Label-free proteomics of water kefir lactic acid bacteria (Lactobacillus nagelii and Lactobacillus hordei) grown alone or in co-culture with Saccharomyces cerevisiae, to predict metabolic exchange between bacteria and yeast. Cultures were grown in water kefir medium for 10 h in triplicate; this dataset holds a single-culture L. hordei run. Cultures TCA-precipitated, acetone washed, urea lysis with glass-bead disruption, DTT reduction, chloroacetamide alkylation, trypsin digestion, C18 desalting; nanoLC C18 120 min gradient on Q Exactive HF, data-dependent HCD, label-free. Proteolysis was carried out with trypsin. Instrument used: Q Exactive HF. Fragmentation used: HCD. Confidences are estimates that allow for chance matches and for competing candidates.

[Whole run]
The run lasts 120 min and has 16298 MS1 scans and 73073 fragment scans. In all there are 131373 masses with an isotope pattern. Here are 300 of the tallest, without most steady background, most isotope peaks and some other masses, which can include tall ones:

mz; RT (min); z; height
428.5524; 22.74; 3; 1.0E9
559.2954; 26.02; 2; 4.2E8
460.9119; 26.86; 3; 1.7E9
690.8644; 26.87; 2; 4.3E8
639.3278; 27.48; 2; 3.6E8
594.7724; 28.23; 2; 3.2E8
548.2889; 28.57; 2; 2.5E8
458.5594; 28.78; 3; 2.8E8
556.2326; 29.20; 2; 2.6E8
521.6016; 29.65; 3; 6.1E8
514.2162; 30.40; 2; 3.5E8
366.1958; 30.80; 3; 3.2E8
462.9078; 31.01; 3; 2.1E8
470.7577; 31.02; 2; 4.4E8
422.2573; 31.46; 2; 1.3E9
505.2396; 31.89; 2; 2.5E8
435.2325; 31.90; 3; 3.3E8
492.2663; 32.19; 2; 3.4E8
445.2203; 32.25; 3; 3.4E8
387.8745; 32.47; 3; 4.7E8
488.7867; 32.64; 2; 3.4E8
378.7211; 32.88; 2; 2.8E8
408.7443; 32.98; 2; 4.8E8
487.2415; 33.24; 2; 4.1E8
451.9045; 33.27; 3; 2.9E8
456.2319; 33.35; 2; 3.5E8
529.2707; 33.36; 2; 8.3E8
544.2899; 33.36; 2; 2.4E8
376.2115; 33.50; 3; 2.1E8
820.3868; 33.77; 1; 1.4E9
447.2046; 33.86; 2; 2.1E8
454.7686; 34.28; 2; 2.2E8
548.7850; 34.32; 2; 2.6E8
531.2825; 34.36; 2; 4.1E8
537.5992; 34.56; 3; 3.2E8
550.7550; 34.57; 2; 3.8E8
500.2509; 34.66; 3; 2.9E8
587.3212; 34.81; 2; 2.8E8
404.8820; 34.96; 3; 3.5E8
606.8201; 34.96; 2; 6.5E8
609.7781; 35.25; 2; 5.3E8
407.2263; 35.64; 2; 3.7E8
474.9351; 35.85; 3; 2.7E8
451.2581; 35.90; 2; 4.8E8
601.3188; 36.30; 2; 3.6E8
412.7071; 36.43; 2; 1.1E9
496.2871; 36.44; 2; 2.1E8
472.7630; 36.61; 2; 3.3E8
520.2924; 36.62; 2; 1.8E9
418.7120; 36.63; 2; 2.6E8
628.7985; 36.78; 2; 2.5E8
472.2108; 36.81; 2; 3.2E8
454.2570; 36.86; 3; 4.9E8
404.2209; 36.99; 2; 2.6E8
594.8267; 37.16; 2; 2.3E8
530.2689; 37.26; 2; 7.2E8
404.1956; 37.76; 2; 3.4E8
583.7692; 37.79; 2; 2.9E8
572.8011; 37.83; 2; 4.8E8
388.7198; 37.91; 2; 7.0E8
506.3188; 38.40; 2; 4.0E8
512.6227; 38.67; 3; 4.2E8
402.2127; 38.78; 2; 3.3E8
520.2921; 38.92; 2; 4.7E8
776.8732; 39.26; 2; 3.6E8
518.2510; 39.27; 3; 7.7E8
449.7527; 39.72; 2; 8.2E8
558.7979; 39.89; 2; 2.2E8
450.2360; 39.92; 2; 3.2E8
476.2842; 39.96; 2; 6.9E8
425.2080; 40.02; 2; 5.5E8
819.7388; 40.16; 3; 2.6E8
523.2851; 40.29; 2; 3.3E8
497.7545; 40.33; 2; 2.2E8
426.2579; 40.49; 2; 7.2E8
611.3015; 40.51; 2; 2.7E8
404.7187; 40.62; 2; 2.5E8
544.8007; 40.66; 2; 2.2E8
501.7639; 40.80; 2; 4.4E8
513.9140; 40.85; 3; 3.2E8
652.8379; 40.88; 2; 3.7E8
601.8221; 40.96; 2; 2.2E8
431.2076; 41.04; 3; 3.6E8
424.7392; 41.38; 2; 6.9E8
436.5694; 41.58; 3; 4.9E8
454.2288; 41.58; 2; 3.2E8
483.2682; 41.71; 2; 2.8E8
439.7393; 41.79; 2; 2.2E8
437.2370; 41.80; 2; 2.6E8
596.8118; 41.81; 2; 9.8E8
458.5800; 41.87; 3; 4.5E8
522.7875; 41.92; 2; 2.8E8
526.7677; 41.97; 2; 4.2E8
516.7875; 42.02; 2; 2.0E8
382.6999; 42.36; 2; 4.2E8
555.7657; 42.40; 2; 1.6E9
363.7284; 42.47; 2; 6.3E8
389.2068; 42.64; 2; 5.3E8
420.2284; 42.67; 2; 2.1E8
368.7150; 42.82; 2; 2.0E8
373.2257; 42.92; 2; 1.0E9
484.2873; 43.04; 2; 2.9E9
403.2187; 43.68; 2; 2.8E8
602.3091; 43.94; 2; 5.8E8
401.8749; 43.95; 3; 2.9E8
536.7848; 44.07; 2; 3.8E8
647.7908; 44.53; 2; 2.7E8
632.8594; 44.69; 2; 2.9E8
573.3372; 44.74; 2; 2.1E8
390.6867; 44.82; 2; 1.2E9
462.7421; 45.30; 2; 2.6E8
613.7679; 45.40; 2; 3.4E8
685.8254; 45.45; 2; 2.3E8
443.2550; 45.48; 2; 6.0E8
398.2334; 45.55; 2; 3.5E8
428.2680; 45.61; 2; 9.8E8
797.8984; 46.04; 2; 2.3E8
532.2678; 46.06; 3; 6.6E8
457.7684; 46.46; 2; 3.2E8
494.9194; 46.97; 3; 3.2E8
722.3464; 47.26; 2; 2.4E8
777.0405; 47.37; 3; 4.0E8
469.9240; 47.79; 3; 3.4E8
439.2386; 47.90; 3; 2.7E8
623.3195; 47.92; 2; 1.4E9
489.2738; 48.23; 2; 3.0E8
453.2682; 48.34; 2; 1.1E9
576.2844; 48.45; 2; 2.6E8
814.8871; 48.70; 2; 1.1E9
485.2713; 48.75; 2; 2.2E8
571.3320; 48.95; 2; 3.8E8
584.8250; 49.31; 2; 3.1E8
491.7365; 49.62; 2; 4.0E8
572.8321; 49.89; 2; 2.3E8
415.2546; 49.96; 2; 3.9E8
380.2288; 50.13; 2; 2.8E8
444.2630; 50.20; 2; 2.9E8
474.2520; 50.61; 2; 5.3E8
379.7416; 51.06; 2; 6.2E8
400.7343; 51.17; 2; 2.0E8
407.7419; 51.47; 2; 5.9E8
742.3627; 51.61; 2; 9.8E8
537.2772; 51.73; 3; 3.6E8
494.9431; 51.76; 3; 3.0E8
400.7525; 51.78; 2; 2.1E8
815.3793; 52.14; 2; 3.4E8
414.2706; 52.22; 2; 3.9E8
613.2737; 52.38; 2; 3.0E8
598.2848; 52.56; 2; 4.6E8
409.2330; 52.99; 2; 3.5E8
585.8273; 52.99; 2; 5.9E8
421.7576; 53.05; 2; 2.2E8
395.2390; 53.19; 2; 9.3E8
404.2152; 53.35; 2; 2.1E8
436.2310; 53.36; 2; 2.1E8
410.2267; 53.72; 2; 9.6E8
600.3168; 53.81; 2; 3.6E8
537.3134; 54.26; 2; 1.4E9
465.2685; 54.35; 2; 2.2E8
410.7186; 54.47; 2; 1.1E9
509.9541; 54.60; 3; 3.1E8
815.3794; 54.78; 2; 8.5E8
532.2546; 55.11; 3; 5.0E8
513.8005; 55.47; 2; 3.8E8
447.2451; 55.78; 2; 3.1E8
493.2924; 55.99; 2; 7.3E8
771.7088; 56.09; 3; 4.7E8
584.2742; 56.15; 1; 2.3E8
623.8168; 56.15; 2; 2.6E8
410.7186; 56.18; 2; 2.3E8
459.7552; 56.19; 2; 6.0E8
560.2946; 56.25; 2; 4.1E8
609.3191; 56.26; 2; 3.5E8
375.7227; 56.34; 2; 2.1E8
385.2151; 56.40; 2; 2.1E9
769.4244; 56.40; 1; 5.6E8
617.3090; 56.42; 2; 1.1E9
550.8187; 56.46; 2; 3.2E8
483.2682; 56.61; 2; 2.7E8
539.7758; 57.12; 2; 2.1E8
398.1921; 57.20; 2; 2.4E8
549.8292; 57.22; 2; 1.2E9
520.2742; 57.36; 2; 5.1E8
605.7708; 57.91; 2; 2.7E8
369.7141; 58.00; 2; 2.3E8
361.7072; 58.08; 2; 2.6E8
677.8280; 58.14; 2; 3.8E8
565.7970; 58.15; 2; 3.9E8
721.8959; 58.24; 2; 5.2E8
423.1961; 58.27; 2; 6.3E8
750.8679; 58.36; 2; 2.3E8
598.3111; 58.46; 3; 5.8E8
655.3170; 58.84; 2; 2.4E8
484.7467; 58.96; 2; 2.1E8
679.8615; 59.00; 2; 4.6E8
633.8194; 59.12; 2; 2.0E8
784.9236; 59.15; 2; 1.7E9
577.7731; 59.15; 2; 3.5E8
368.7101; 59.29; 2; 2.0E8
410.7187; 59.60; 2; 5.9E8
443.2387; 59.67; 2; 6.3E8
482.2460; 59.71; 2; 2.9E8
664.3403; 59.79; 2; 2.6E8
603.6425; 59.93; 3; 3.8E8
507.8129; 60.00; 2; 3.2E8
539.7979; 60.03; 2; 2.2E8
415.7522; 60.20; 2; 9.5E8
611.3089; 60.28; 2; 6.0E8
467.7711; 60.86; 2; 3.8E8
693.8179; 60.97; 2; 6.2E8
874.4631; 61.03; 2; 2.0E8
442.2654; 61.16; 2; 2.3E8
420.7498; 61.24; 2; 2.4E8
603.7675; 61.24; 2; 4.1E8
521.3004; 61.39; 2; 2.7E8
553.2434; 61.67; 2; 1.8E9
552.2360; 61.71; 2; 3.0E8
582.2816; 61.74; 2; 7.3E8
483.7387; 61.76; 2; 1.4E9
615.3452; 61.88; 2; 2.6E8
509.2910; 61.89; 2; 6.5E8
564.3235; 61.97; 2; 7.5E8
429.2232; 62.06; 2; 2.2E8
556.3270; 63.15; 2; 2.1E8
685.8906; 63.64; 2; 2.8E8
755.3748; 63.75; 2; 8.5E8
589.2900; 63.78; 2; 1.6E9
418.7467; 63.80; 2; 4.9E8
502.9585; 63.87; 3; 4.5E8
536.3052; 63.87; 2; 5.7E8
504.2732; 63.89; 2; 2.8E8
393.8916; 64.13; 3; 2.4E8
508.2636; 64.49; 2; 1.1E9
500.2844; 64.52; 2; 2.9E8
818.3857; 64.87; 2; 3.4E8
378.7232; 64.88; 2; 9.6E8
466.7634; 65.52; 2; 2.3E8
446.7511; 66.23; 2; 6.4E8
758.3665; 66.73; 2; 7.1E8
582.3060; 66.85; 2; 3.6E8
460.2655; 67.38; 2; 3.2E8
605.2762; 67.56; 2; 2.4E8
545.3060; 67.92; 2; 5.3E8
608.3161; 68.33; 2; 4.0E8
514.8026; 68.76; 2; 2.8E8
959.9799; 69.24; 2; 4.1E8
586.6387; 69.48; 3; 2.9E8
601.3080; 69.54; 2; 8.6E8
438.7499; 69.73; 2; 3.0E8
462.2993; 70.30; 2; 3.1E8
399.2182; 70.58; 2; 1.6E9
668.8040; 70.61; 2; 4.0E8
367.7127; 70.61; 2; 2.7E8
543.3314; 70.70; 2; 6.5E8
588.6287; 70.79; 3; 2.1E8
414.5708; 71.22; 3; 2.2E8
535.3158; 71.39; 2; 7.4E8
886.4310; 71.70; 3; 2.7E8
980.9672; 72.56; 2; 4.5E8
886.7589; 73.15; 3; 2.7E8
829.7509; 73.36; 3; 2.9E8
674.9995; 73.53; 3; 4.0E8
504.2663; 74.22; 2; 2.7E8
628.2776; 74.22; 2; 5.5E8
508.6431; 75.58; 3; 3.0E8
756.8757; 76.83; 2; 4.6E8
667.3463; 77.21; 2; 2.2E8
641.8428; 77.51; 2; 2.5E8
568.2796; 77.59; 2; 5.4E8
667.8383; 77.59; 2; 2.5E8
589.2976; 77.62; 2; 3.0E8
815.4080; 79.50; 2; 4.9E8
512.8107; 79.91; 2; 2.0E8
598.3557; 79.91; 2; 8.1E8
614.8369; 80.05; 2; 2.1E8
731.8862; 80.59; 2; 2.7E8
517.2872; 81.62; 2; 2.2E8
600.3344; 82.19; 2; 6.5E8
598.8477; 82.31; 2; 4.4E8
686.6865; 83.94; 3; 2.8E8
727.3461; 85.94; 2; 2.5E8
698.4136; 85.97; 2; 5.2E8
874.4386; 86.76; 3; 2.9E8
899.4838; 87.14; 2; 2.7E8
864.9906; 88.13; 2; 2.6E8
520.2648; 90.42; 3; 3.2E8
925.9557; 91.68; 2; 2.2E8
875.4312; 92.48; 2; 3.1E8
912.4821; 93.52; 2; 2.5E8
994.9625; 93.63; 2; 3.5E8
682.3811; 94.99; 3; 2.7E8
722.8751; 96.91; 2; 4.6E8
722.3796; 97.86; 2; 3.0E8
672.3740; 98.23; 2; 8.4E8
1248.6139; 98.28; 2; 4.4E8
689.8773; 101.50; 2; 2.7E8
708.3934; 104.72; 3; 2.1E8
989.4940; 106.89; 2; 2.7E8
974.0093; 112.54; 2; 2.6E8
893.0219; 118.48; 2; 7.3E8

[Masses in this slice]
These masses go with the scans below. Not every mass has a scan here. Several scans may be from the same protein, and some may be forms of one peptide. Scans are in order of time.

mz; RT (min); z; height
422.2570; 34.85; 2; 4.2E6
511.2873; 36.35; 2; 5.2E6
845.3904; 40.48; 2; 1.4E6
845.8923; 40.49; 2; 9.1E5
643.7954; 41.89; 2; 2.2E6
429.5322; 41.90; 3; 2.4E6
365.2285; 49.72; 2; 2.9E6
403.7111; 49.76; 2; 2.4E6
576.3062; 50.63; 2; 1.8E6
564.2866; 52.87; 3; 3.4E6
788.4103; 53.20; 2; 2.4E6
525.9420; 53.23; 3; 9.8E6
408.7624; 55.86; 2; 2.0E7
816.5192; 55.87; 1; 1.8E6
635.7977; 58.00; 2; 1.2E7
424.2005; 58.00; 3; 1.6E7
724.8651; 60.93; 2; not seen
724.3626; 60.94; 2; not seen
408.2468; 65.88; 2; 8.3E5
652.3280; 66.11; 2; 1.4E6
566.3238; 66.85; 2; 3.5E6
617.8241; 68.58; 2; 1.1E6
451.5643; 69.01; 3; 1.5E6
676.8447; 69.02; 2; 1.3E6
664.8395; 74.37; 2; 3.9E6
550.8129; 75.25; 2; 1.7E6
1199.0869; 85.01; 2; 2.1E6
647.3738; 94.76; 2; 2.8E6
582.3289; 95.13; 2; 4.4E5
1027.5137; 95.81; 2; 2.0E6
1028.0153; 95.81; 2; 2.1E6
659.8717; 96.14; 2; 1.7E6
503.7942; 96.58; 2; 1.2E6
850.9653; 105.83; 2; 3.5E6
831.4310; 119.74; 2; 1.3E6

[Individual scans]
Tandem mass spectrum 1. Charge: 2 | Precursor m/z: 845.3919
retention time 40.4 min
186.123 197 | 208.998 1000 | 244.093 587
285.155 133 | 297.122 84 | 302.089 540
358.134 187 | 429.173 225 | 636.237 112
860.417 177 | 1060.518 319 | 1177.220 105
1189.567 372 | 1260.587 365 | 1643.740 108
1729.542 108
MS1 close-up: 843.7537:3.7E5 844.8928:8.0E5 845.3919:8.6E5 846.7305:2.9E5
Putative peptide: NENAAETVNDQVQEK as its M+1 isotope
Match confidence: 0.90
Alternatives: n/a
Protein: DNA mismatch repair protein MutL (mutL, A0A3Q8C934, Liquorilactobacillus hordei)
Identified fragments: 244.093 b2+; 358.134 b3+; 429.173 b4+; 860.417 y7+; 1060.518 y9+; 1189.567 y10+; 1260.587 y11+

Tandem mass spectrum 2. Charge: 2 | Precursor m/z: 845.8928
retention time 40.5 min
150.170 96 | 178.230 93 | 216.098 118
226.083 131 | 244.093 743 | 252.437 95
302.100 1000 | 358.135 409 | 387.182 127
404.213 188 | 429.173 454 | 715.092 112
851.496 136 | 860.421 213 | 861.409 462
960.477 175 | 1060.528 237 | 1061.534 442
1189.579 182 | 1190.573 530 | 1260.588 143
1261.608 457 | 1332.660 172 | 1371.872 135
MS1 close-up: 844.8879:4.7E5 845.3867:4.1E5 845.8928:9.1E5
Putative peptide: NENAAETVNDQVQEK as its M+2 isotope
Match confidence: 0.99
Alternatives: n/a
Protein: DNA mismatch repair protein MutL (mutL, A0A3Q8C934, Liquorilactobacillus hordei)
Identified fragments: 216.098 a2+; 226.083 b2-H2O+; 244.093 b2+; 358.135 b3+; 387.182 y3-NH3+; 404.213 y3+; 429.173 b4+; 860.421 y7+; 1060.528 y9+; 1061.534 y9+ isotope; 1189.579 y10+; 1190.573 y10+ isotope; 1260.588 y11+

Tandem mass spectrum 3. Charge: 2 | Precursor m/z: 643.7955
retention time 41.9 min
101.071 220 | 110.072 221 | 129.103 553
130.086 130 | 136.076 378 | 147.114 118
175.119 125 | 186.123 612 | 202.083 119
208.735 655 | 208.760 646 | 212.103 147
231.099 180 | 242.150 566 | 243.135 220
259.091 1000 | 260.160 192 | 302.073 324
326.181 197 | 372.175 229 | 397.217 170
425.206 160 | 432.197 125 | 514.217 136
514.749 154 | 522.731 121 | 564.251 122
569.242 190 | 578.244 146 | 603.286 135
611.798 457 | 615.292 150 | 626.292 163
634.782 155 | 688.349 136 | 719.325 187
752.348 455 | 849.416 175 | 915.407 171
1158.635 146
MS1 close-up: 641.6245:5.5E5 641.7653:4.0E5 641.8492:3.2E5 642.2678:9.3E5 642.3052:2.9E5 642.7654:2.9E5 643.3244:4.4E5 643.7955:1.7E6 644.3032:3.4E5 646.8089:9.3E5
Putative peptide: EEIYHAM[+15.9949]HQL
Match confidence: 0.99
Alternatives: n/a
Protein: UPF0237 protein BSQ50_00285 (BSQ50_00285, A0A3S6QSN6, Liquorilactobacillus nagelii)
Identified fragments: 101.071 imm Q; 110.072 imm H; 136.076 imm Y; 231.099 a2+; 242.150 y2-H2O+; 243.135 y2-NH3+; 259.091 b2+; 260.160 y2+; 372.175 b3+; 397.217 y3+; 514.217 b8++; 514.749 y8++; 569.242 b9-H2O++; 578.244 b9++; 611.798 prec-CH4SO++; 615.292 y5+; 634.782 prec-H2O++; 688.349 y6-CH4SO+; 752.348 y6+; 915.407 y7+

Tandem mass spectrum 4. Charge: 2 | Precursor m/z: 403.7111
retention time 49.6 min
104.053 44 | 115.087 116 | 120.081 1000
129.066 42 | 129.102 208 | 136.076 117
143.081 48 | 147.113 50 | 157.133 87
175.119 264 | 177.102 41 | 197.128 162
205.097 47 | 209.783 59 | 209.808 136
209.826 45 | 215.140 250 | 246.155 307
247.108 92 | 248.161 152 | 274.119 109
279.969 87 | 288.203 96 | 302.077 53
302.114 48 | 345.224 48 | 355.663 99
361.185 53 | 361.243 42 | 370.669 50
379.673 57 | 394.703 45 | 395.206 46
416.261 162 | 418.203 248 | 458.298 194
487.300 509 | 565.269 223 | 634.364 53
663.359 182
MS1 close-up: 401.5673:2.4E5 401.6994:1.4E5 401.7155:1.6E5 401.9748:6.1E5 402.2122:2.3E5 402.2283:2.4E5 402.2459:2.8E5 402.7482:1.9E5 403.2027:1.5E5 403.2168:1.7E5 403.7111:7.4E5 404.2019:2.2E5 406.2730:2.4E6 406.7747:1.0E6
Putative peptide: DGFAQIR
Match confidence: 0.99
Alternatives: n/a
Protein: SsrA-binding protein (smpB, A0A3Q8C914, Liquorilactobacillus hordei)
Identified fragments: 120.081 imm F; 175.119 y1+; 288.203 y2+; 302.114 b3-H2O+; 394.703 prec-H2O++; 395.206 prec-H2O++ isotope; 416.261 y3+; 487.300 y4+; 634.364 y5+

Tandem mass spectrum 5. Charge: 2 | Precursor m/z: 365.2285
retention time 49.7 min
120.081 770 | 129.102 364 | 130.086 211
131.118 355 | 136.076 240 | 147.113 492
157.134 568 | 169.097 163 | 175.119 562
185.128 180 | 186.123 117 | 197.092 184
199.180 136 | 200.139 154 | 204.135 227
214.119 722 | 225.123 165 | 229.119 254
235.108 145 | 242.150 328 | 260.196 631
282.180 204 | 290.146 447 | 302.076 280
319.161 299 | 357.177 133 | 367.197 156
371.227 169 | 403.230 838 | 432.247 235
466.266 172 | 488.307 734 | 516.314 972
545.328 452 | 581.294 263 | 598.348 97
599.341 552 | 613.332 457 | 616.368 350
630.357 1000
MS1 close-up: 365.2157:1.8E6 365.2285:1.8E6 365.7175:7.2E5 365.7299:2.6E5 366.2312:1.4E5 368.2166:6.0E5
Putative peptide: ALGVEIK
Match confidence: 0.95
Alternatives: n/a
Protein: UPF0237 protein BSQ50_00285 (BSQ50_00285, A0A3S6QSN6, Liquorilactobacillus nagelii)
Identified fragments: 129.102 y1-H2O+; 130.086 y1-NH3+; 147.113 y1+; 157.134 a2+; 185.128 b2+; 242.150 b3+; 260.196 y2+; 371.227 y3-H2O+; 488.307 y4+; 545.328 y5+

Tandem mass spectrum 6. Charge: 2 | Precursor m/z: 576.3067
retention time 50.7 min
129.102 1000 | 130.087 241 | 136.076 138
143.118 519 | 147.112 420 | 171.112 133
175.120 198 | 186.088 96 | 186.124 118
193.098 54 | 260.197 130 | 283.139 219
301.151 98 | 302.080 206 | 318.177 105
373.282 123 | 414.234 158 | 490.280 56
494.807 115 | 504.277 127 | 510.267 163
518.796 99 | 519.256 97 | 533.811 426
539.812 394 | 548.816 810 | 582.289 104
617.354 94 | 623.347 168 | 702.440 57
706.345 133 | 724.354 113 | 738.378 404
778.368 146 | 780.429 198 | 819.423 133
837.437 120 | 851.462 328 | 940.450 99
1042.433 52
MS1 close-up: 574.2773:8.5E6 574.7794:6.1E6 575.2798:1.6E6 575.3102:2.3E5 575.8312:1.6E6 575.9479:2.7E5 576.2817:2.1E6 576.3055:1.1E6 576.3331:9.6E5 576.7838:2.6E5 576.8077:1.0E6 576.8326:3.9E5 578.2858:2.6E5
Putative peptide: DGKIDIATYR
Match confidence: 0.99
Alternatives: n/a
Protein: DNA mismatch repair protein MutL (mutL, A0A3Q8C934, Liquorilactobacillus hordei)
Identified fragments: 136.076 imm Y; 175.120 y1+; 283.139 b3-H2O+; 301.151 b3+; 414.234 b4+; 490.280 y8++; 510.267 y4+; 518.796 y9++; 623.347 y5+; 738.378 y6+; 851.462 y7+

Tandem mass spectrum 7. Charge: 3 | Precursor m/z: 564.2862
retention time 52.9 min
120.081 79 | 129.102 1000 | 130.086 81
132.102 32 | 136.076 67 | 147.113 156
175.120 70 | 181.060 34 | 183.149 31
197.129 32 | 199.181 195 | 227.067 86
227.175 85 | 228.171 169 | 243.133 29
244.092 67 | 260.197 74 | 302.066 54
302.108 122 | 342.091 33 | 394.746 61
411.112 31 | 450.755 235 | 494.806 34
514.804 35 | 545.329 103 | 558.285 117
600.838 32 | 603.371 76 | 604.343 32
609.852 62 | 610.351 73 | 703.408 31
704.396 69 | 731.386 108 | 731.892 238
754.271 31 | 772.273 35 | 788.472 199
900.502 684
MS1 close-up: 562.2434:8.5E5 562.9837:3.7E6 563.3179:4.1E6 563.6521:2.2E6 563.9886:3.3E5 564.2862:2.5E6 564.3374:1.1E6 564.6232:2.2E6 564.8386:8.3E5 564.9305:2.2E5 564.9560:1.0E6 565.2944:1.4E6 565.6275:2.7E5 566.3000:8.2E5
Putative peptide: QDDNETSIGKTEILK
Match confidence: 0.99
Alternatives: n/a
Protein: DNA mismatch repair protein MutL (mutL, A0A3Q8C934, Liquorilactobacillus hordei)
Identified fragments: 129.102 y1-H2O+; 130.086 y1-NH3+; 147.113 y1+; 227.067 b2-NH3+; 244.092 b2+; 260.197 y2+; 342.091 b3-NH3+; 394.746 y7++; 494.806 y9++; 545.329 y10++; 558.285 prec-H2O+++; 600.838 y11-H2O++; 603.371 y5+; 609.852 y11++; 610.351 y11++ isotope; 772.273 b7-H2O+

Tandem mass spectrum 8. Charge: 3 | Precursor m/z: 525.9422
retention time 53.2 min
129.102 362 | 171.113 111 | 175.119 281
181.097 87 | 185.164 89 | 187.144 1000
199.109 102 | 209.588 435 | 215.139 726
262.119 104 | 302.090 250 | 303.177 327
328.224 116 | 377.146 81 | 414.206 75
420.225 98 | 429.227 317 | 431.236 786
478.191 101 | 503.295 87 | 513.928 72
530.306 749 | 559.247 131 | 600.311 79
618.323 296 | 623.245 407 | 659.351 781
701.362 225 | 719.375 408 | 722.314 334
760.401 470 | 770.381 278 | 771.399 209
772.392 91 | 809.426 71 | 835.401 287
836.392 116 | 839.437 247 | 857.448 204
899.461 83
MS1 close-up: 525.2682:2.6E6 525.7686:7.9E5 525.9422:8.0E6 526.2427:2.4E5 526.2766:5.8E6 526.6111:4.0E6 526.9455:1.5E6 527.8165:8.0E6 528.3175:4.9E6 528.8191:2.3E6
Putative peptide: KINFDTPTEVQQR
Match confidence: 0.99
Alternatives: n/a
Protein: DEAD-box ATP-dependent RNA helicase CshB (cshB, A0A3S6QNE5, Liquorilactobacillus hordei)
Identified fragments: 171.113 int. TP-CO; 175.119 y1+; 181.097 int. TP-H2O; 199.109 int. TP; 262.119 int. NF; 303.177 y2+; 377.146 int. NFD; 414.206 y3-NH3+; 420.225 y7-H2O++; 429.227 y7++; 431.236 y3+; 478.191 int. NFDT; 503.295 b4+; 530.306 y4+; 600.311 b5-H2O+; 618.323 b5+; 659.351 y5+; 701.362 b12++; 719.375 b6+; 760.401 y6+; 839.437 y7-H2O+; 857.448 y7+; 899.461 b8-H2O+

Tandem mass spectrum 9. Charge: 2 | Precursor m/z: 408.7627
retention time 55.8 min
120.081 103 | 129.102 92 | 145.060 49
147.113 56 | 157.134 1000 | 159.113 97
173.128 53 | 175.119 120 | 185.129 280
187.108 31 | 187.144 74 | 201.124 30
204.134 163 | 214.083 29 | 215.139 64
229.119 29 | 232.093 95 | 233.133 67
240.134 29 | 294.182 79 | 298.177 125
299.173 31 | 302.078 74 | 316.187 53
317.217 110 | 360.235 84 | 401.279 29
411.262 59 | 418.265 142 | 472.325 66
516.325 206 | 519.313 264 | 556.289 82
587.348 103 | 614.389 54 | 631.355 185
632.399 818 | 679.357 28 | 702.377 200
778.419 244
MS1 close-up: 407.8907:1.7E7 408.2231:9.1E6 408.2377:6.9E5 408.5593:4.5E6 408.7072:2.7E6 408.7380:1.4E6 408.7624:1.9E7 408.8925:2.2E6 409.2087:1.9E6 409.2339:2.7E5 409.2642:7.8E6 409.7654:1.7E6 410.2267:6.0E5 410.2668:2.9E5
Putative peptide: AILTTIGK
Match confidence: 0.99
Alternatives: n/a
Protein: UPF0237 protein BSQ50_00285 (BSQ50_00285, A0A3S6QSN6, Liquorilactobacillus nagelii)
Identified fragments: 129.102 y1-H2O+; 147.113 y1+; 157.134 a2+; 185.129 b2+; 187.108 y2-NH3+; 187.144 int. LT-CO; 201.124 y4-NH3++; 204.134 y2+; 215.139 int. LT; 298.177 int. LTT-H2O; 316.187 int. LTT; 317.217 y3+; 418.265 y4+; 519.313 y5+; 614.389 y6-H2O+; 632.399 y6+

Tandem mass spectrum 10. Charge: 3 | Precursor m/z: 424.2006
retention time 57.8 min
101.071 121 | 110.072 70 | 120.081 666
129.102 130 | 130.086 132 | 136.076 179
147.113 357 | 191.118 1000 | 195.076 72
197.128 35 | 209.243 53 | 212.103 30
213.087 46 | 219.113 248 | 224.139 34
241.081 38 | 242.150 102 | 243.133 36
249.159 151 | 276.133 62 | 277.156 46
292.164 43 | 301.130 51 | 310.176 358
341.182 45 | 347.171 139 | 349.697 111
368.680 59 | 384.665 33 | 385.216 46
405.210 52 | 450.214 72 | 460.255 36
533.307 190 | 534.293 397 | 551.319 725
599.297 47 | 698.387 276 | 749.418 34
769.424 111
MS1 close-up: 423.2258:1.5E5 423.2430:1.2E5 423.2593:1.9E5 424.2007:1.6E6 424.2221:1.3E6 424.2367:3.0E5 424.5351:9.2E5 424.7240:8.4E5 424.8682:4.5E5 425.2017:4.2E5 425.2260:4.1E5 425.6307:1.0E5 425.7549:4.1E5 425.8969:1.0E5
Putative peptide: EEIYHAMHQL
Match confidence: 0.90
Alternatives: n/a
Protein: UPF0237 protein BSQ50_00285 (BSQ50_00285, A0A3S6QSN6, Liquorilactobacillus nagelii)
Identified fragments: 101.071 imm Q; 110.072 imm H; 136.076 imm Y; 241.081 b2-H2O+; 242.150 y2-H2O+; 243.133 y2-NH3+; 368.680 y6++; 450.214 y7++; 599.297 y5+

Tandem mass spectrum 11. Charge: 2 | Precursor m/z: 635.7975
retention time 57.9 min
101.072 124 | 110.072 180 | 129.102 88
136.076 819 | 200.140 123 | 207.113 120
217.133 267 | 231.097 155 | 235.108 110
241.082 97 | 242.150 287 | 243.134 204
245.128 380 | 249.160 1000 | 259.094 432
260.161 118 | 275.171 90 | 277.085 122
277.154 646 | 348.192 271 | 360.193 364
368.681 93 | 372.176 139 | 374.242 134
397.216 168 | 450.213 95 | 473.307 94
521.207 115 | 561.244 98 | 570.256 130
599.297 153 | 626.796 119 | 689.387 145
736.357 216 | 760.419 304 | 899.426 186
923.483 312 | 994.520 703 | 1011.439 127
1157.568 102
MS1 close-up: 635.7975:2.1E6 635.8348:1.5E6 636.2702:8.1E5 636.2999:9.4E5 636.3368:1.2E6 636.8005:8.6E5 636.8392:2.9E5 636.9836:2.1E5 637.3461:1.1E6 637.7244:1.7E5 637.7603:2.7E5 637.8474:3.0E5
The same neutral mass as scan 10, at another charge and at about the same time. Shared peaks include that scan's y5+, y6++ and y7++.
Putative peptide: EEIYHAMHQL
Match confidence: 0.99
Alternatives: n/a
Protein: UPF0237 protein BSQ50_00285 (BSQ50_00285, A0A3S6QSN6, Liquorilactobacillus nagelii)
Identified fragments: 101.072 imm Q; 110.072 imm H; 136.076 imm Y; 231.097 a2+; 241.082 b2-H2O+; 242.150 y2-H2O+; 243.134 y2-NH3+; 259.094 b2+; 260.161 y2+; 368.681 y6++; 372.176 b3+; 397.216 y3+; 450.213 y7++; 561.244 b9-H2O++; 570.256 b9++; 599.297 y5+; 626.796 prec-H2O++; 736.357 y6+; 899.426 y7+; 1011.439 b8+
Another precursor seems to contribute: IYAYATDVVQK (2+), giving 275.171 y2+; 277.154 b2+; 348.192 b3+; 374.242 y3+; 473.307 y4+; 689.387 y6+; 760.419 y7+; 923.483 y8+; 994.520 y9+

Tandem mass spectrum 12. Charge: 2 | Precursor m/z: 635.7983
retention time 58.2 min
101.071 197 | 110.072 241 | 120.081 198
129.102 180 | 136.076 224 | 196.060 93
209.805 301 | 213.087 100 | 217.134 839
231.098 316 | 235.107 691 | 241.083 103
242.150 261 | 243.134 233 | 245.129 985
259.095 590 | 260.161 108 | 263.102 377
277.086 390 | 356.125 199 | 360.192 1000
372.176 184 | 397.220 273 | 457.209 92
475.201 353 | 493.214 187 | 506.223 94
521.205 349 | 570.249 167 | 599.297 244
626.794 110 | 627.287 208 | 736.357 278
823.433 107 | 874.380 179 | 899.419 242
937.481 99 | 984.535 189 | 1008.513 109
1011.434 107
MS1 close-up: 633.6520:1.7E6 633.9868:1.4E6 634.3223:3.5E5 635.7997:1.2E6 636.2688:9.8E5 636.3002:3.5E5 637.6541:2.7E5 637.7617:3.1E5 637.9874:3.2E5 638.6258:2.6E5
Same precursor as scan 11 and at about the same time. Recurring here: that scan's b3+, b8+, b9++, y2+, y3+, y5+, y6+ and y7+.
Putative peptide: EEIYHAMHQL
Match confidence: 0.99
Alternatives: n/a
Protein: UPF0237 protein BSQ50_00285 (BSQ50_00285, A0A3S6QSN6, Liquorilactobacillus nagelii)
Identified fragments: 101.071 imm Q; 110.072 imm H; 136.076 imm Y; 231.098 a2+; 241.083 b2-H2O+; 242.150 y2-H2O+; 243.134 y2-NH3+; 259.095 b2+; 260.161 y2+; 372.176 b3+; 397.220 y3+; 506.223 b8++; 570.249 b9++; 599.297 y5+; 626.794 prec-H2O++; 627.287 prec-NH3++; 736.357 y6+; 874.380 b7+; 899.419 y7+; 1011.434 b8+

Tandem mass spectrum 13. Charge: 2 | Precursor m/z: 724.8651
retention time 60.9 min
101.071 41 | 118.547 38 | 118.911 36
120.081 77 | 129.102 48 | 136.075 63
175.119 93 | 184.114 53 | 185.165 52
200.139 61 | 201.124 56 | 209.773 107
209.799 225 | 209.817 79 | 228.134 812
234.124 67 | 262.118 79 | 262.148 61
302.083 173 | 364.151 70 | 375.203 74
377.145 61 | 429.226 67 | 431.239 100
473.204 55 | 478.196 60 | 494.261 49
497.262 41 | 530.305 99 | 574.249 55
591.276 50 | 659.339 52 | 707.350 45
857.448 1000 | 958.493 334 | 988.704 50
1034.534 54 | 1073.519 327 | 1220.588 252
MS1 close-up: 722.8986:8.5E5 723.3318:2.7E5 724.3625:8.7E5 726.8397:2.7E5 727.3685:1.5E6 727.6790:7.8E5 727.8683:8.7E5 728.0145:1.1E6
Putative peptide: INFDTPTEVQQR as its M+1 isotope
Match confidence: 0.99
Alternatives: n/a
Protein: DEAD-box ATP-dependent RNA helicase CshB (cshB, A0A3S6QNE5, Liquorilactobacillus hordei)
Identified fragments: 101.071 imm Q; 120.081 imm F; 175.119 y1+; 200.139 a2+; 228.134 b2+; 234.124 int. NF-CO; 262.118 int. NF; 364.151 int. FDT; 375.203 b3+; 377.145 int. NFD; 429.226 y7++; 431.239 y3+; 473.204 b4-NH3+; 478.196 int. NFDT; 530.305 y4+; 574.249 b5-NH3+; 591.276 b5+; 659.339 y5+; 857.448 y7+; 958.493 y8+; 1073.519 y9+; 1220.588 y10+

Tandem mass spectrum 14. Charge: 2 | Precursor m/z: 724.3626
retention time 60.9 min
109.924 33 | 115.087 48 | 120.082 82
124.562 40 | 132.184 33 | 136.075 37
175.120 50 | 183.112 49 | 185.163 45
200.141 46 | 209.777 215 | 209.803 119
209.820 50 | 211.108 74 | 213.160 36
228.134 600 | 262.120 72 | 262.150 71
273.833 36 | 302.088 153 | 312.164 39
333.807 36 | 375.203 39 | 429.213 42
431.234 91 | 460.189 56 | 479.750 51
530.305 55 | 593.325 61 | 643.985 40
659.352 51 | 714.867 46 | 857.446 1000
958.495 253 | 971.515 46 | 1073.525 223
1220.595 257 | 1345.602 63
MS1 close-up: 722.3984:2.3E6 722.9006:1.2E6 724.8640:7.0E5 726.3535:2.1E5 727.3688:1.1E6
Compared with scan 8, the neutral mass is about 128.09 Da lighter. Recurring here: that scan's y1+, y3+, y4+, y5+ and y7+. Shifted by that mass: scan 8's b4+ to 375.203 (b3+ here).
Putative peptide: INFDTPTEVQQR
Match confidence: 0.99
Alternatives: n/a
Protein: DEAD-box ATP-dependent RNA helicase CshB (cshB, A0A3S6QNE5, Liquorilactobacillus hordei)
Identified fragments: 120.082 imm F; 175.120 y1+; 200.141 a2+; 211.108 b2-NH3+; 228.134 b2+; 262.120 int. NF; 375.203 b3+; 431.234 y3+; 479.750 y8++; 530.305 y4+; 659.352 y5+; 857.446 y7+; 958.495 y8+; 1073.525 y9+; 1220.595 y10+

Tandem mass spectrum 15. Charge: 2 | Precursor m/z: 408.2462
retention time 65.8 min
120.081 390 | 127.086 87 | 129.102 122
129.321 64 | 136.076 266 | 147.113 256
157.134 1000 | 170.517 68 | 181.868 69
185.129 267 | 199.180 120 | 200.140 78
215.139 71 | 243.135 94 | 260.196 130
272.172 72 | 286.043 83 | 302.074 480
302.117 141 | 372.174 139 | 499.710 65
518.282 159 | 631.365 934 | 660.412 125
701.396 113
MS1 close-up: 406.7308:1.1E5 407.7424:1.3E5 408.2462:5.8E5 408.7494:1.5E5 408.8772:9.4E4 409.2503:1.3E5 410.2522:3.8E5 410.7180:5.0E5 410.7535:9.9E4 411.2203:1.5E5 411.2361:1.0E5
Putative peptide: ALLEELK
Match confidence: 0.75
Alternatives: another sequence or form, 0.25
Protein: DNA mismatch repair protein MutL (mutL, A0A3Q8C934, Liquorilactobacillus hordei), if the peptide is right
Identified fragments: 129.102 y1-H2O+; 147.113 y1+; 157.134 a2+; 185.129 b2+; 215.139 int. LE-CO; 243.135 int. LE; 260.196 y2+; 372.174 int. LEE; 518.282 y4+; 631.365 y5+

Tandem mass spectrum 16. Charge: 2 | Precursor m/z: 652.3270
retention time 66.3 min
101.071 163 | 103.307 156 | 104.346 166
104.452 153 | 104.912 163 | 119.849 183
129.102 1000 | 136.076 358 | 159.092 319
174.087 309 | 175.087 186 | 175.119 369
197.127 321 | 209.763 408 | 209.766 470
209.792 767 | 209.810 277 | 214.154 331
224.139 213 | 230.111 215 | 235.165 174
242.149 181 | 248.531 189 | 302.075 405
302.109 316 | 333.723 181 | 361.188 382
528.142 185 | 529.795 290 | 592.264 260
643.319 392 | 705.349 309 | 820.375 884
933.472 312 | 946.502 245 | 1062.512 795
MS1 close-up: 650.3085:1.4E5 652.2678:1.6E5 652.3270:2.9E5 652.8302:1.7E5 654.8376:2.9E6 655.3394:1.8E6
Putative peptide: QLEIDLNESSR
Match confidence: 0.99
Alternatives: n/a
Protein: DNA mismatch repair protein MutL (mutL, A0A3Q8C934, Liquorilactobacillus hordei)
Identified fragments: 101.071 a1+; 175.119 y1+; 214.154 a2+; 224.139 b2-H2O+; 242.149 b2+; 592.264 y5+; 643.319 prec-H2O++; 705.349 y6+; 820.375 y7+; 933.472 y8+; 1062.512 y9+

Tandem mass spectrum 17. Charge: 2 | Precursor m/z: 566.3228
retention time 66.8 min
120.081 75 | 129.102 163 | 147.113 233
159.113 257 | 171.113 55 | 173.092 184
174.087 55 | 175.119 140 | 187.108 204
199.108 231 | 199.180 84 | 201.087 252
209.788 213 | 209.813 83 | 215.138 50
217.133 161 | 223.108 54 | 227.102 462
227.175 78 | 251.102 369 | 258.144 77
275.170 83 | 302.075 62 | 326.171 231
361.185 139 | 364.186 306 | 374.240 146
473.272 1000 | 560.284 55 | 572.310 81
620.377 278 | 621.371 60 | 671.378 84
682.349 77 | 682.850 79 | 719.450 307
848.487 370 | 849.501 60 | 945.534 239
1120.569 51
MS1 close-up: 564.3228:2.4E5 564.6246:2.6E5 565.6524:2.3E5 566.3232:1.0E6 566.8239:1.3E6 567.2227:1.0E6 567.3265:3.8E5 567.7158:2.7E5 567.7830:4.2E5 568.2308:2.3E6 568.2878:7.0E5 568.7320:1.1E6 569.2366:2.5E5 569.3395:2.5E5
Putative peptide: VSPEVFVVQK
Match confidence: 0.99
Alternatives: n/a
Protein: DNA mismatch repair protein MutL (mutL, A0A3Q8C934, Liquorilactobacillus hordei)
Identified fragments: 120.081 imm F; 129.102 y1-H2O+; 147.113 y1+; 159.113 a2+; 187.108 b2+; 199.108 int. PE-CO; 227.102 int. PE; 258.144 y2-NH3+; 275.170 y2+; 326.171 int. PEV; 374.240 y3+; 473.272 y8++; 572.310 int. PEVFV; 620.377 y5+; 671.378 int. PEVFVV; 719.450 y6+; 848.487 y7+; 945.534 y8+

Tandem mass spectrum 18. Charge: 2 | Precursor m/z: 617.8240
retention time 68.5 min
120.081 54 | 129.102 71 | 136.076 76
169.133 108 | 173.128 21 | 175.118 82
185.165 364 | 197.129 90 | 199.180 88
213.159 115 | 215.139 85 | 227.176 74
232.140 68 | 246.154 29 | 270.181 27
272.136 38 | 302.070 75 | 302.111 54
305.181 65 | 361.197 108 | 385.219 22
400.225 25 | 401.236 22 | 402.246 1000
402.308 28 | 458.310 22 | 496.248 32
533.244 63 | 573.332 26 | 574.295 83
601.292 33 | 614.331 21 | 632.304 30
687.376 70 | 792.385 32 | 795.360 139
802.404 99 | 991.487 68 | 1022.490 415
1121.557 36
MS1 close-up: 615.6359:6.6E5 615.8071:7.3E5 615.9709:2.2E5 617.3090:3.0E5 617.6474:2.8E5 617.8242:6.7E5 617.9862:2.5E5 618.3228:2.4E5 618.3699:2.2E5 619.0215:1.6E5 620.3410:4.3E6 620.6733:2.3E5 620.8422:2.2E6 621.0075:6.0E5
Putative peptide: IVGYDNDLIGR
Match confidence: 0.99
Alternatives: n/a
Protein: LacI family transcriptional regulator (BSQ49_01155, A0A3S6QLX4, Liquorilactobacillus hordei)
Identified fragments: 136.076 imm Y; 175.118 y1+; 185.165 a2+; 213.159 b2+; 232.140 y2+; 270.181 b3+; 458.310 y4+; 573.332 y5+; 687.376 y6+; 802.404 y7+; 1022.490 y9+; 1121.557 y10+

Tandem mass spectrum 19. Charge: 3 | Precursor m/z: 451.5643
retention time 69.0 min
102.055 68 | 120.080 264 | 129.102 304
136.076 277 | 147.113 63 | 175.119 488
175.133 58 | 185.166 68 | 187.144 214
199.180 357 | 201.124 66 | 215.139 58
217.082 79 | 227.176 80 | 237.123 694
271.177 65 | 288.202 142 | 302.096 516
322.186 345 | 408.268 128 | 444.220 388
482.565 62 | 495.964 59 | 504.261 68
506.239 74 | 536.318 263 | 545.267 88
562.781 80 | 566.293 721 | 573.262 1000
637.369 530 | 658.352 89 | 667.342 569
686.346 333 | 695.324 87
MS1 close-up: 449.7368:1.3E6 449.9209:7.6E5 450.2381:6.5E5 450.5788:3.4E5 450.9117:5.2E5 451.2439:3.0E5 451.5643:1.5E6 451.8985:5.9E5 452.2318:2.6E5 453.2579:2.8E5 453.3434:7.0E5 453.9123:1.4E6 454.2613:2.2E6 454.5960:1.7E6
Putative peptide: TRADELTDYLR
Match confidence: 0.99
Alternatives: n/a
Protein: DEAD-box ATP-dependent RNA helicase CshB (cshB, A0A3S6QNE5, Liquorilactobacillus hordei)
Identified fragments: 102.055 imm E; 136.076 imm Y; 175.119 y1+; 187.144 int. LT-CO; 215.139 int. LT; 217.082 int. TD; 271.177 y2-NH3+; 288.202 y2+; 444.220 b4+; 545.267 a5+; 566.293 y4+; 573.262 b5+; 658.352 a6+; 667.342 y5+; 686.346 b6+

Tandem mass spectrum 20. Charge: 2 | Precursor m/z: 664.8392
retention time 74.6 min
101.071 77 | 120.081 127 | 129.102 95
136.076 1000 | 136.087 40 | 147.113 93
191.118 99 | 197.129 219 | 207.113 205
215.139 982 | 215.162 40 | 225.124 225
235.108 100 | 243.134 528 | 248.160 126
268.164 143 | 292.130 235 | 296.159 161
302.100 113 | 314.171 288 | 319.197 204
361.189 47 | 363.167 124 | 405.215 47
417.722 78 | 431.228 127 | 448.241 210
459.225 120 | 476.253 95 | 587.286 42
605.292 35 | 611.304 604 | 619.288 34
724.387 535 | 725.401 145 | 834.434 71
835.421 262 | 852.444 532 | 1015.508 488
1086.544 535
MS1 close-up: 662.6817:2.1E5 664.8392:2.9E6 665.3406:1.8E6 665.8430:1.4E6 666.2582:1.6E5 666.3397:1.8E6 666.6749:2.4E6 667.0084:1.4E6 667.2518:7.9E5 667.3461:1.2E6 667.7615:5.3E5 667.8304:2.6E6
Putative peptide: ELAYQIYEATK
Match confidence: 0.99
Alternatives: n/a
Protein: DEAD-box ATP-dependent RNA helicase CshB (cshB, A0A3S6QNE5, Liquorilactobacillus hordei)
Identified fragments: 101.071 imm Q; 129.102 y1-H2O+; 136.076 imm Y; 147.113 y1+; 207.113 int. AY-CO; 215.139 a2+; 225.124 b2-H2O+; 235.108 int. AY; 243.134 b2+; 248.160 y2+; 292.130 int. YQ; 296.159 b3-H2O+; 314.171 b3+; 319.197 y3+; 363.167 int. AYQ; 405.215 int. YQI; 417.722 y7-H2O++; 448.241 y4+; 459.225 b4-H2O+; 476.253 int. LAYQ; 587.286 b5-H2O+; 605.292 b5+; 611.304 y5+; 724.387 y6+; 834.434 y7-H2O+; 835.421 y7-NH3+; 852.444 y7+; 1015.508 y8+; 1086.544 y9+

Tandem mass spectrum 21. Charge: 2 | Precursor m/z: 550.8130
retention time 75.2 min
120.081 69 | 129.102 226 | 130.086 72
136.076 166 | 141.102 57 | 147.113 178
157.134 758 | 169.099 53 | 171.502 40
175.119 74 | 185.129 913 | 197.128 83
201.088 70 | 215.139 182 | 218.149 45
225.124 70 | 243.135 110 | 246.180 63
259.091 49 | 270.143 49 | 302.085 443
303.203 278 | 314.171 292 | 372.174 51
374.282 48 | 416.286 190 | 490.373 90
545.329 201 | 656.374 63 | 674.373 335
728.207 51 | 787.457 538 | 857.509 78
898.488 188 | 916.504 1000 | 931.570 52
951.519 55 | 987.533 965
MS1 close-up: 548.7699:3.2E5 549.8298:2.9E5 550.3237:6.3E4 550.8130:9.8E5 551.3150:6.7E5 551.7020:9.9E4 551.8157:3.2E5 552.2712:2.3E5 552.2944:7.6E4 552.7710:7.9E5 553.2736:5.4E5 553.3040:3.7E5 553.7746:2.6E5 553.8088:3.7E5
Putative peptide: IAELEELGVK
Match confidence: 0.99
Alternatives: n/a
Protein: DEAD-box ATP-dependent RNA helicase CshB (cshB, A0A3S6QNE5, Liquorilactobacillus hordei)
Identified fragments: 129.102 y1-H2O+; 130.086 y1-NH3+; 147.113 y1+; 157.134 a2+; 185.129 b2+; 201.088 int. AE; 215.139 int. EL-CO; 225.124 int. EL-H2O; 243.135 int. EL; 246.180 y2+; 259.091 int. EE; 303.203 y3+; 314.171 b3+; 372.174 int. ELE; 416.286 y4+; 545.329 y5+; 674.373 y6+; 787.457 y7+; 898.488 y8-H2O+; 916.504 y8+; 987.533 y9+

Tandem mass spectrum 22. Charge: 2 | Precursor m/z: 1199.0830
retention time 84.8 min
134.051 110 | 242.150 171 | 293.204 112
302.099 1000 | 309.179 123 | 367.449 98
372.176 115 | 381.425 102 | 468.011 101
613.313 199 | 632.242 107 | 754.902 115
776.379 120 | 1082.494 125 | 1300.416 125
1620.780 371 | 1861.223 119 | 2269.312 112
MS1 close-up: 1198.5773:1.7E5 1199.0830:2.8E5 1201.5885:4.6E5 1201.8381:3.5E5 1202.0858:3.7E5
Putative peptide: QIIEEYPAQELSAANYVGGTDK as its M+1 isotope
Match confidence: 0.60
Alternatives: another sequence or form, 0.40
Protein: DEAD-box ATP-dependent RNA helicase CshB (cshB, A0A3S6QNE5, Liquorilactobacillus hordei), if the peptide is right
Identified fragments: 242.150 b2+; 372.176 int. IEE; 613.313 b5+; 776.379 b6+; 1082.494 y11+; 1620.780 y16+

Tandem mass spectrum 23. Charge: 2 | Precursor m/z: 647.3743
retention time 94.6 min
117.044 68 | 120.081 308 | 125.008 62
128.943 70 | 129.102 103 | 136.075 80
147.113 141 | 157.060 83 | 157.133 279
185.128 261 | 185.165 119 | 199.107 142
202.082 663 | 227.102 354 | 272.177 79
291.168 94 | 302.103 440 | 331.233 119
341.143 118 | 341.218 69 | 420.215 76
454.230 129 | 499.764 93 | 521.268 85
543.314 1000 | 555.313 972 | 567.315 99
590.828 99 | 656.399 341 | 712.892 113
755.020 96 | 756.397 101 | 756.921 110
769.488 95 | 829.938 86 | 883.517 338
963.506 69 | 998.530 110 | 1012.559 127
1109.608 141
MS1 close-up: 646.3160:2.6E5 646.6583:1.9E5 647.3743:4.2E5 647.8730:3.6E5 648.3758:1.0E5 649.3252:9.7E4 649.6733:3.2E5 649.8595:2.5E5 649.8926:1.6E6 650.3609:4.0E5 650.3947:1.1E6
Putative peptide: IAPENLIPDALK
Match confidence: 0.99
Alternatives: n/a
Protein: DNA mismatch repair protein MutL (mutL, A0A3Q8C934, Liquorilactobacillus hordei)
Identified fragments: 129.102 y1-H2O+; 147.113 y1+; 157.133 a2+; 185.128 b2+; 199.107 int. PE-CO; 227.102 int. PE; 331.233 y3+; 341.143 int. PEN; 341.218 int. NLI; 454.230 int. PENL; 543.314 y5+; 555.313 y10++; 567.315 int. PENLI; 590.828 y11++; 656.399 y6+; 769.488 y7+; 883.517 y8+; 963.506 b9+; 1012.559 y9+; 1109.608 y10+

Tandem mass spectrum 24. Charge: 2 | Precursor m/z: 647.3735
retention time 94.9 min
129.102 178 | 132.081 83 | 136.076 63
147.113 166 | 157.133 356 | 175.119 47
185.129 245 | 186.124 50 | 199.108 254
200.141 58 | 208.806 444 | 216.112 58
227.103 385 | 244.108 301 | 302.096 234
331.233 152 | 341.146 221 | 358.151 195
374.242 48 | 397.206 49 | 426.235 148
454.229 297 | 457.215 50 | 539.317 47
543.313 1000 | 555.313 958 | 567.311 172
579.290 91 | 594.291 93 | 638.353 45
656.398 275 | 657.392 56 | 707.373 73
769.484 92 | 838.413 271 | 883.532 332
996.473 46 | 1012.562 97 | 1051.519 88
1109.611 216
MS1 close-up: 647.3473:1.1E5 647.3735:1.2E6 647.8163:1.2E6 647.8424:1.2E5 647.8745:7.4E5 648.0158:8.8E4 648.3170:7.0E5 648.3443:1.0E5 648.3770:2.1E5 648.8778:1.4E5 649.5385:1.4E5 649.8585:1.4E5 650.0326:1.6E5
The same precursor as scan 23 and at about the same time. Shared peaks include scan 23's y3+, y5+, y6+, y7+, y8+, y9+, y10+ and y10++.
Putative peptide: IAPENLIPDALK
Match confidence: 0.99
Alternatives: n/a
Protein: DNA mismatch repair protein MutL (mutL, A0A3Q8C934, Liquorilactobacillus hordei)
Identified fragments: 129.102 y1-H2O+; 147.113 y1+; 157.133 a2+; 185.129 b2+; 199.108 int. PE-CO; 227.103 int. PE; 331.233 y3+; 341.146 int. PEN; 397.206 int. IPDA; 454.229 int. PENL; 543.313 y5+; 555.313 y10++; 567.311 int. PENLI; 638.353 b6+; 656.398 y6+; 769.484 y7+; 883.532 y8+; 1012.562 y9+; 1109.611 y10+
Another precursor seems to contribute: GWNVMIADFNK (2+), giving 244.108 b2+; 358.151 b3+; 594.291 y5+; 707.373 y6+; 838.413 y7+; 1051.519 y9+

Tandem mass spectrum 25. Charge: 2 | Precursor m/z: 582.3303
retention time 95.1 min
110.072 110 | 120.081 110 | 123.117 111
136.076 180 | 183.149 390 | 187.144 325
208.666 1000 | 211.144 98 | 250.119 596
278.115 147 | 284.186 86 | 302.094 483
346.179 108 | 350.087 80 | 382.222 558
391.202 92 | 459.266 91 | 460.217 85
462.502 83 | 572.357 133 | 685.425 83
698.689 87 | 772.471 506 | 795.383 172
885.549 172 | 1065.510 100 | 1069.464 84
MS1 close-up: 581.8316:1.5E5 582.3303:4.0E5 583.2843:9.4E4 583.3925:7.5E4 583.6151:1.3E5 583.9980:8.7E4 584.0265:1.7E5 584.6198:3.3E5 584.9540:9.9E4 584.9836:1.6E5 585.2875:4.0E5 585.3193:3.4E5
Putative peptide: NYISILINGR as its M+1 isotope
Match confidence: 0.95
Alternatives: n/a
Protein: DNA mismatch repair protein MutL (mutL, A0A3Q8C934, Liquorilactobacillus hordei)
Identified fragments: 136.076 imm Y; 250.119 a2+; 278.115 b2+; 346.179 y3+; 391.202 b3+; 459.266 y4+; 460.217 b4-H2O+; 572.357 y5+; 685.425 y6+; 772.471 y7+; 885.549 y8+

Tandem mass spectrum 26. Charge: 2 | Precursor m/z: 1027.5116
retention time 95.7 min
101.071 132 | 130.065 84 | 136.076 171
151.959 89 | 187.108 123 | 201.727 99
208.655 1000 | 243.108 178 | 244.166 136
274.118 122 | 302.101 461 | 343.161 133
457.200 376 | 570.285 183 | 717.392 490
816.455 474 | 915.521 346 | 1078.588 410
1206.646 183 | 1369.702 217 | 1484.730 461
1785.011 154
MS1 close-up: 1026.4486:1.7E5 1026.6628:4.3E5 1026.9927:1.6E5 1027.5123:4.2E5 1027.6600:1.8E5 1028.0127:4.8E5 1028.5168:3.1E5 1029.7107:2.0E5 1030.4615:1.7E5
Putative peptide: DVQNLDYQYVVATDLAAR
Match confidence: 0.99
Alternatives: n/a
Protein: DEAD-box ATP-dependent RNA helicase CshB (cshB, A0A3S6QNE5, Liquorilactobacillus hordei)
Identified fragments: 101.071 imm Q; 136.076 imm Y; 187.108 a2+; 243.108 int. QN; 343.161 b3+; 457.200 b4+; 570.285 b5+; 717.392 y7+; 816.455 y8+; 915.521 y9+; 1078.588 y10+; 1206.646 y11+; 1369.702 y12+; 1484.730 y13+

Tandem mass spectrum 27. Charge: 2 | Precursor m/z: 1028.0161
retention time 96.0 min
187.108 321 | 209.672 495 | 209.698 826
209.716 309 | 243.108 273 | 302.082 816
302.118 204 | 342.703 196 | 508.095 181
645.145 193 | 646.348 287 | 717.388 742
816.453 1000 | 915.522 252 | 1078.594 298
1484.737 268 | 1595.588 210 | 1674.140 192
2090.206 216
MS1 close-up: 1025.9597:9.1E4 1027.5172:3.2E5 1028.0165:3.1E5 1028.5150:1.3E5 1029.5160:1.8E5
Putative peptide: DVQNLDYQYVVATDLAAR as its M+1 isotope
Match confidence: 0.90
Alternatives: n/a
Protein: DEAD-box ATP-dependent RNA helicase CshB (cshB, A0A3S6QNE5, Liquorilactobacillus hordei)
Identified fragments: 187.108 a2+; 243.108 int. QN; 646.348 y6+; 717.388 y7+; 816.453 y8+; 915.522 y9+; 1078.594 y10+; 1484.737 y13+

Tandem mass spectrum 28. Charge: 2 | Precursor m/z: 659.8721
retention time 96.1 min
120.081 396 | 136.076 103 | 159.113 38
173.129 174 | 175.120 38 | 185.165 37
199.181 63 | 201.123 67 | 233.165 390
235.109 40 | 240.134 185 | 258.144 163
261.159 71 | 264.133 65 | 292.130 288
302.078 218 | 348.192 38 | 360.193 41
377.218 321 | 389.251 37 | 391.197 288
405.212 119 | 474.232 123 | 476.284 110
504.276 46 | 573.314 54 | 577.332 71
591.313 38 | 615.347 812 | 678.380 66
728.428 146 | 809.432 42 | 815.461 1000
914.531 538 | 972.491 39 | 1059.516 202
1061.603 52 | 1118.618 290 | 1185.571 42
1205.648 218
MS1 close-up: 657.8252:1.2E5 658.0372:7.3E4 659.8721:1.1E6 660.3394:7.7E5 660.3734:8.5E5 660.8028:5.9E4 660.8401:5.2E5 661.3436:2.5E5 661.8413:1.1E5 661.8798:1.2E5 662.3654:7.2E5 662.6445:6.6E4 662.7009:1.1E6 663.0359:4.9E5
Putative peptide: ISGFVSLPELTR
Match confidence: 0.99
Alternatives: n/a
Protein: DNA mismatch repair protein MutL (mutL, A0A3Q8C934, Liquorilactobacillus hordei)
Identified fragments: 120.081 imm F; 173.129 a2+; 175.120 y1+; 201.123 b2+; 240.134 b3-H2O+; 258.144 b3+; 292.130 int. SGF; 377.218 a4+; 389.251 y3+; 391.197 int. SGFV; 405.212 b4+; 476.284 a5+; 504.276 b5+; 591.313 b6+; 615.347 y5+; 728.428 y6+; 815.461 y7+; 914.531 y8+; 1061.603 y9+; 1118.618 y10+; 1205.648 y11+

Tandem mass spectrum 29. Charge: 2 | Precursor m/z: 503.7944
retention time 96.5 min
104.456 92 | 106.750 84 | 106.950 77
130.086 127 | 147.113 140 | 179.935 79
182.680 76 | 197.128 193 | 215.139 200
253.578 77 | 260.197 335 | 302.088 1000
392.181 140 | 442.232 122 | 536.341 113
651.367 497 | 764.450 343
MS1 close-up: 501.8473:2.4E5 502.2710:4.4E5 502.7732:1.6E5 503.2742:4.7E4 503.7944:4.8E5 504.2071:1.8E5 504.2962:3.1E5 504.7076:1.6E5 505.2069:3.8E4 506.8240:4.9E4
Putative peptide: ELIDYILK
Match confidence: 0.99
Alternatives: n/a
Protein: DNA mismatch repair protein MutL (mutL, A0A3Q8C934, Liquorilactobacillus hordei)
Identified fragments: 130.086 y1-NH3+; 147.113 y1+; 215.139 a2+; 260.197 y2+; 392.181 int. IDY; 536.341 y4+; 651.367 y5+; 764.450 y6+

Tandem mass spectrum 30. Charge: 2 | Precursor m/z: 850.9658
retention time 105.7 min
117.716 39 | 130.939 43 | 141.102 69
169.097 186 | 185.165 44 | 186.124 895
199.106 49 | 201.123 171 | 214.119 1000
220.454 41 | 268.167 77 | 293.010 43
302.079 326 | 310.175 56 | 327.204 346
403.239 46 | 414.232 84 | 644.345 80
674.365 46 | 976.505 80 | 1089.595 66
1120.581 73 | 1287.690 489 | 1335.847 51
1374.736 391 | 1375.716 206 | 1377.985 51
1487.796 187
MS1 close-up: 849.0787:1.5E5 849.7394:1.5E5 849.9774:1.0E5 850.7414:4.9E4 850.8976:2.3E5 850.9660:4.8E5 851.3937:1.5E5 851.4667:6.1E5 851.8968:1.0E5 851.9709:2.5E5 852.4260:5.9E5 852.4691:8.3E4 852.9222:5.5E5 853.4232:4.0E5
Putative peptide: NVISPTIDNWLLSTK
Match confidence: 0.90
Alternatives: n/a
Protein: DEAD-box ATP-dependent RNA helicase CshB (cshB, A0A3S6QNE5, Liquorilactobacillus hordei)
Identified fragments: 186.124 a2+; 199.106 int. PT; 201.123 int. IS; 214.119 b2+; 310.175 b3-NH3+; 327.204 b3+; 414.232 b4+; 644.345 y11++; 976.505 y8+; 1089.595 y9+; 1287.690 y11+; 1374.736 y12+; 1487.796 y13+

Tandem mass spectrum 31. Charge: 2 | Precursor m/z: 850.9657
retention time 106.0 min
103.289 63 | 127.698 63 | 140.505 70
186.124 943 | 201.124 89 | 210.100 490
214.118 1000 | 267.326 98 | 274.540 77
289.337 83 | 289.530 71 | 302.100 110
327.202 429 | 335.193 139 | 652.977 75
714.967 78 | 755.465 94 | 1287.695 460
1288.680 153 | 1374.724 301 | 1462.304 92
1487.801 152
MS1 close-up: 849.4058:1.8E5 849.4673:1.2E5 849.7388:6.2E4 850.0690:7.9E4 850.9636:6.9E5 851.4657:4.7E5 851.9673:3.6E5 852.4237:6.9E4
The same precursor as scan 30 and at about the same time. Shared peaks include that scan's b2+, b3+, y11+, y12+ and y13+.
Putative peptide: NVISPTIDNWLLSTK
Match confidence: 0.90
Alternatives: n/a
Protein: DEAD-box ATP-dependent RNA helicase CshB (cshB, A0A3S6QNE5, Liquorilactobacillus hordei)
Identified fragments: 186.124 a2+; 201.124 int. IS; 214.118 b2+; 327.202 b3+; 335.193 y3+; 1287.695 y11+; 1374.724 y12+; 1487.801 y13+

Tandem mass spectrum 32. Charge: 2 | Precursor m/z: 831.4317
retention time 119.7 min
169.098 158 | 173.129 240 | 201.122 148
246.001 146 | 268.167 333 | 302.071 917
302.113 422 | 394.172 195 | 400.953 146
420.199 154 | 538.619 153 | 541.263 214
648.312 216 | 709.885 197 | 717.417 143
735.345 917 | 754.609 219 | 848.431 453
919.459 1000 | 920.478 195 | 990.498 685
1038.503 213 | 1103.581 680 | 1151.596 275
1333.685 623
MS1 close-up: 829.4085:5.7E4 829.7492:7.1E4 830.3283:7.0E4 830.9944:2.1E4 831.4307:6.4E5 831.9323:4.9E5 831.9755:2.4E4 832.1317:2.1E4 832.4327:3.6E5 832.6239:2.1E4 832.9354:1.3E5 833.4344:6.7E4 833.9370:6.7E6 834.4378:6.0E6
Putative peptide: SIQTELAAISDIMNR
Match confidence: 0.99
Alternatives: n/a
Protein: DNA mismatch repair protein MutL (mutL, A0A3Q8C934, Liquorilactobacillus hordei)
Identified fragments: 173.129 a2+; 201.122 b2+; 420.199 y3+; 541.263 b5-H2O+; 648.312 y5+; 735.345 y6+; 848.431 y7+; 919.459 y8+; 990.498 y9+; 1103.581 y10+; 1333.685 y12+

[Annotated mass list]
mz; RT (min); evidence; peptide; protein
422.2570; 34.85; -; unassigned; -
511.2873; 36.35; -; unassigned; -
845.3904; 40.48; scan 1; NENAAETVNDQVQEK as its M+1 isotope; mutL
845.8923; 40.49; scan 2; NENAAETVNDQVQEK as its M+2 isotope; mutL
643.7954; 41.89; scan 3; EEIYHAM[+15.9949]HQL; UPF0237 protein BSQ50_00285 (A0A3S6QSN6)
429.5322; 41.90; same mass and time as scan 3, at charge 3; EEIYHAM[+15.9949]HQL; UPF0237 protein BSQ50_00285 (A0A3S6QSN6)
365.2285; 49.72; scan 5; ALGVEIK; UPF0237 protein BSQ50_00285 (A0A3S6QSN6)
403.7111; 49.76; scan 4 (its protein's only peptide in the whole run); DGFAQIR; smpB (rests on one peptide)
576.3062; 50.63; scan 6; DGKIDIATYR; mutL
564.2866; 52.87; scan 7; QDDNETSIGKTEILK; mutL
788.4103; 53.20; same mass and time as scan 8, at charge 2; KINFDTPTEVQQR; cshB
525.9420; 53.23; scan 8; KINFDTPTEVQQR; cshB
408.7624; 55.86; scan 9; AILTTIGK; UPF0237 protein BSQ50_00285 (A0A3S6QSN6)
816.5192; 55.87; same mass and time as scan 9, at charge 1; AILTTIGK; UPF0237 protein BSQ50_00285 (A0A3S6QSN6)
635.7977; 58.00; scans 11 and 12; EEIYHAMHQL; UPF0237 protein BSQ50_00285 (A0A3S6QSN6)
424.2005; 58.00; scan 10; EEIYHAMHQL; UPF0237 protein BSQ50_00285 (A0A3S6QSN6)
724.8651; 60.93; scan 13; INFDTPTEVQQR as its M+1 isotope; cshB
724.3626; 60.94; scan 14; INFDTPTEVQQR; cshB
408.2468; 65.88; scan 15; ALLEELK (uncertain); mutL, if the peptide is right
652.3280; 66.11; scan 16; QLEIDLNESSR; mutL
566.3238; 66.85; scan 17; VSPEVFVVQK; mutL
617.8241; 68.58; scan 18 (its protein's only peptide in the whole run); IVGYDNDLIGR; LacI family transcriptional regulator (A0A3S6QLX4) (rests on one peptide)
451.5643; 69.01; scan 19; TRADELTDYLR; cshB
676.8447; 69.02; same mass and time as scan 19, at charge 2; TRADELTDYLR; cshB
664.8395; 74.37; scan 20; ELAYQIYEATK; cshB
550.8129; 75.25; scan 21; IAELEELGVK; cshB
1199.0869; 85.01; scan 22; QIIEEYPAQELSAANYVGGTDK as its M+1 isotope (uncertain); cshB, if the peptide is right
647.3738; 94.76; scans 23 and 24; IAPENLIPDALK; mutL
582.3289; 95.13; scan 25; NYISILINGR as its M+1 isotope; mutL
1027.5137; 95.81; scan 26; DVQNLDYQYVVATDLAAR; cshB
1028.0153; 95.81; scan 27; DVQNLDYQYVVATDLAAR as its M+1 isotope; cshB
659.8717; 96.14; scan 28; ISGFVSLPELTR; mutL
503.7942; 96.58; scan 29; ELIDYILK; mutL
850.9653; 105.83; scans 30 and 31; NVISPTIDNWLLSTK; cshB
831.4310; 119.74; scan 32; SIQTELAAISDIMNR; mutL

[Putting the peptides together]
- Scans 1, 2, 6, 7, 16, 17, 23, 24, 25, 28, 29 and 32: 10 peptides of DNA mismatch repair protein MutL (mutL, A0A3Q8C934, Liquorilactobacillus hordei). These scans cover residues 162-176, 232-243, 247-256, 325-336, 350-360, 375-389, 396-405, 428-442 and 560-577 of its 650 residues. Scan 15 may belong here too.
- Scans 3, 5, 9, 10, 11 and 12: 3 peptides of UPF0237 protein BSQ50_00285 (BSQ50_00285, A0A3S6QSN6, Liquorilactobacillus nagelii). These scans cover residues 3-10, 70-76 and 80-89 of its 89 residues.
- Scans 8, 13, 14, 19, 20, 21, 26, 27, 30 and 31: 7 peptides of DEAD-box ATP-dependent RNA helicase CshB (cshB, A0A3S6QNE5, Liquorilactobacillus hordei). These scans cover residues 20-32, 82-92, 214-228, 256-266, 290-307 and 357-366 of its 446 residues. Scan 22 may belong here too.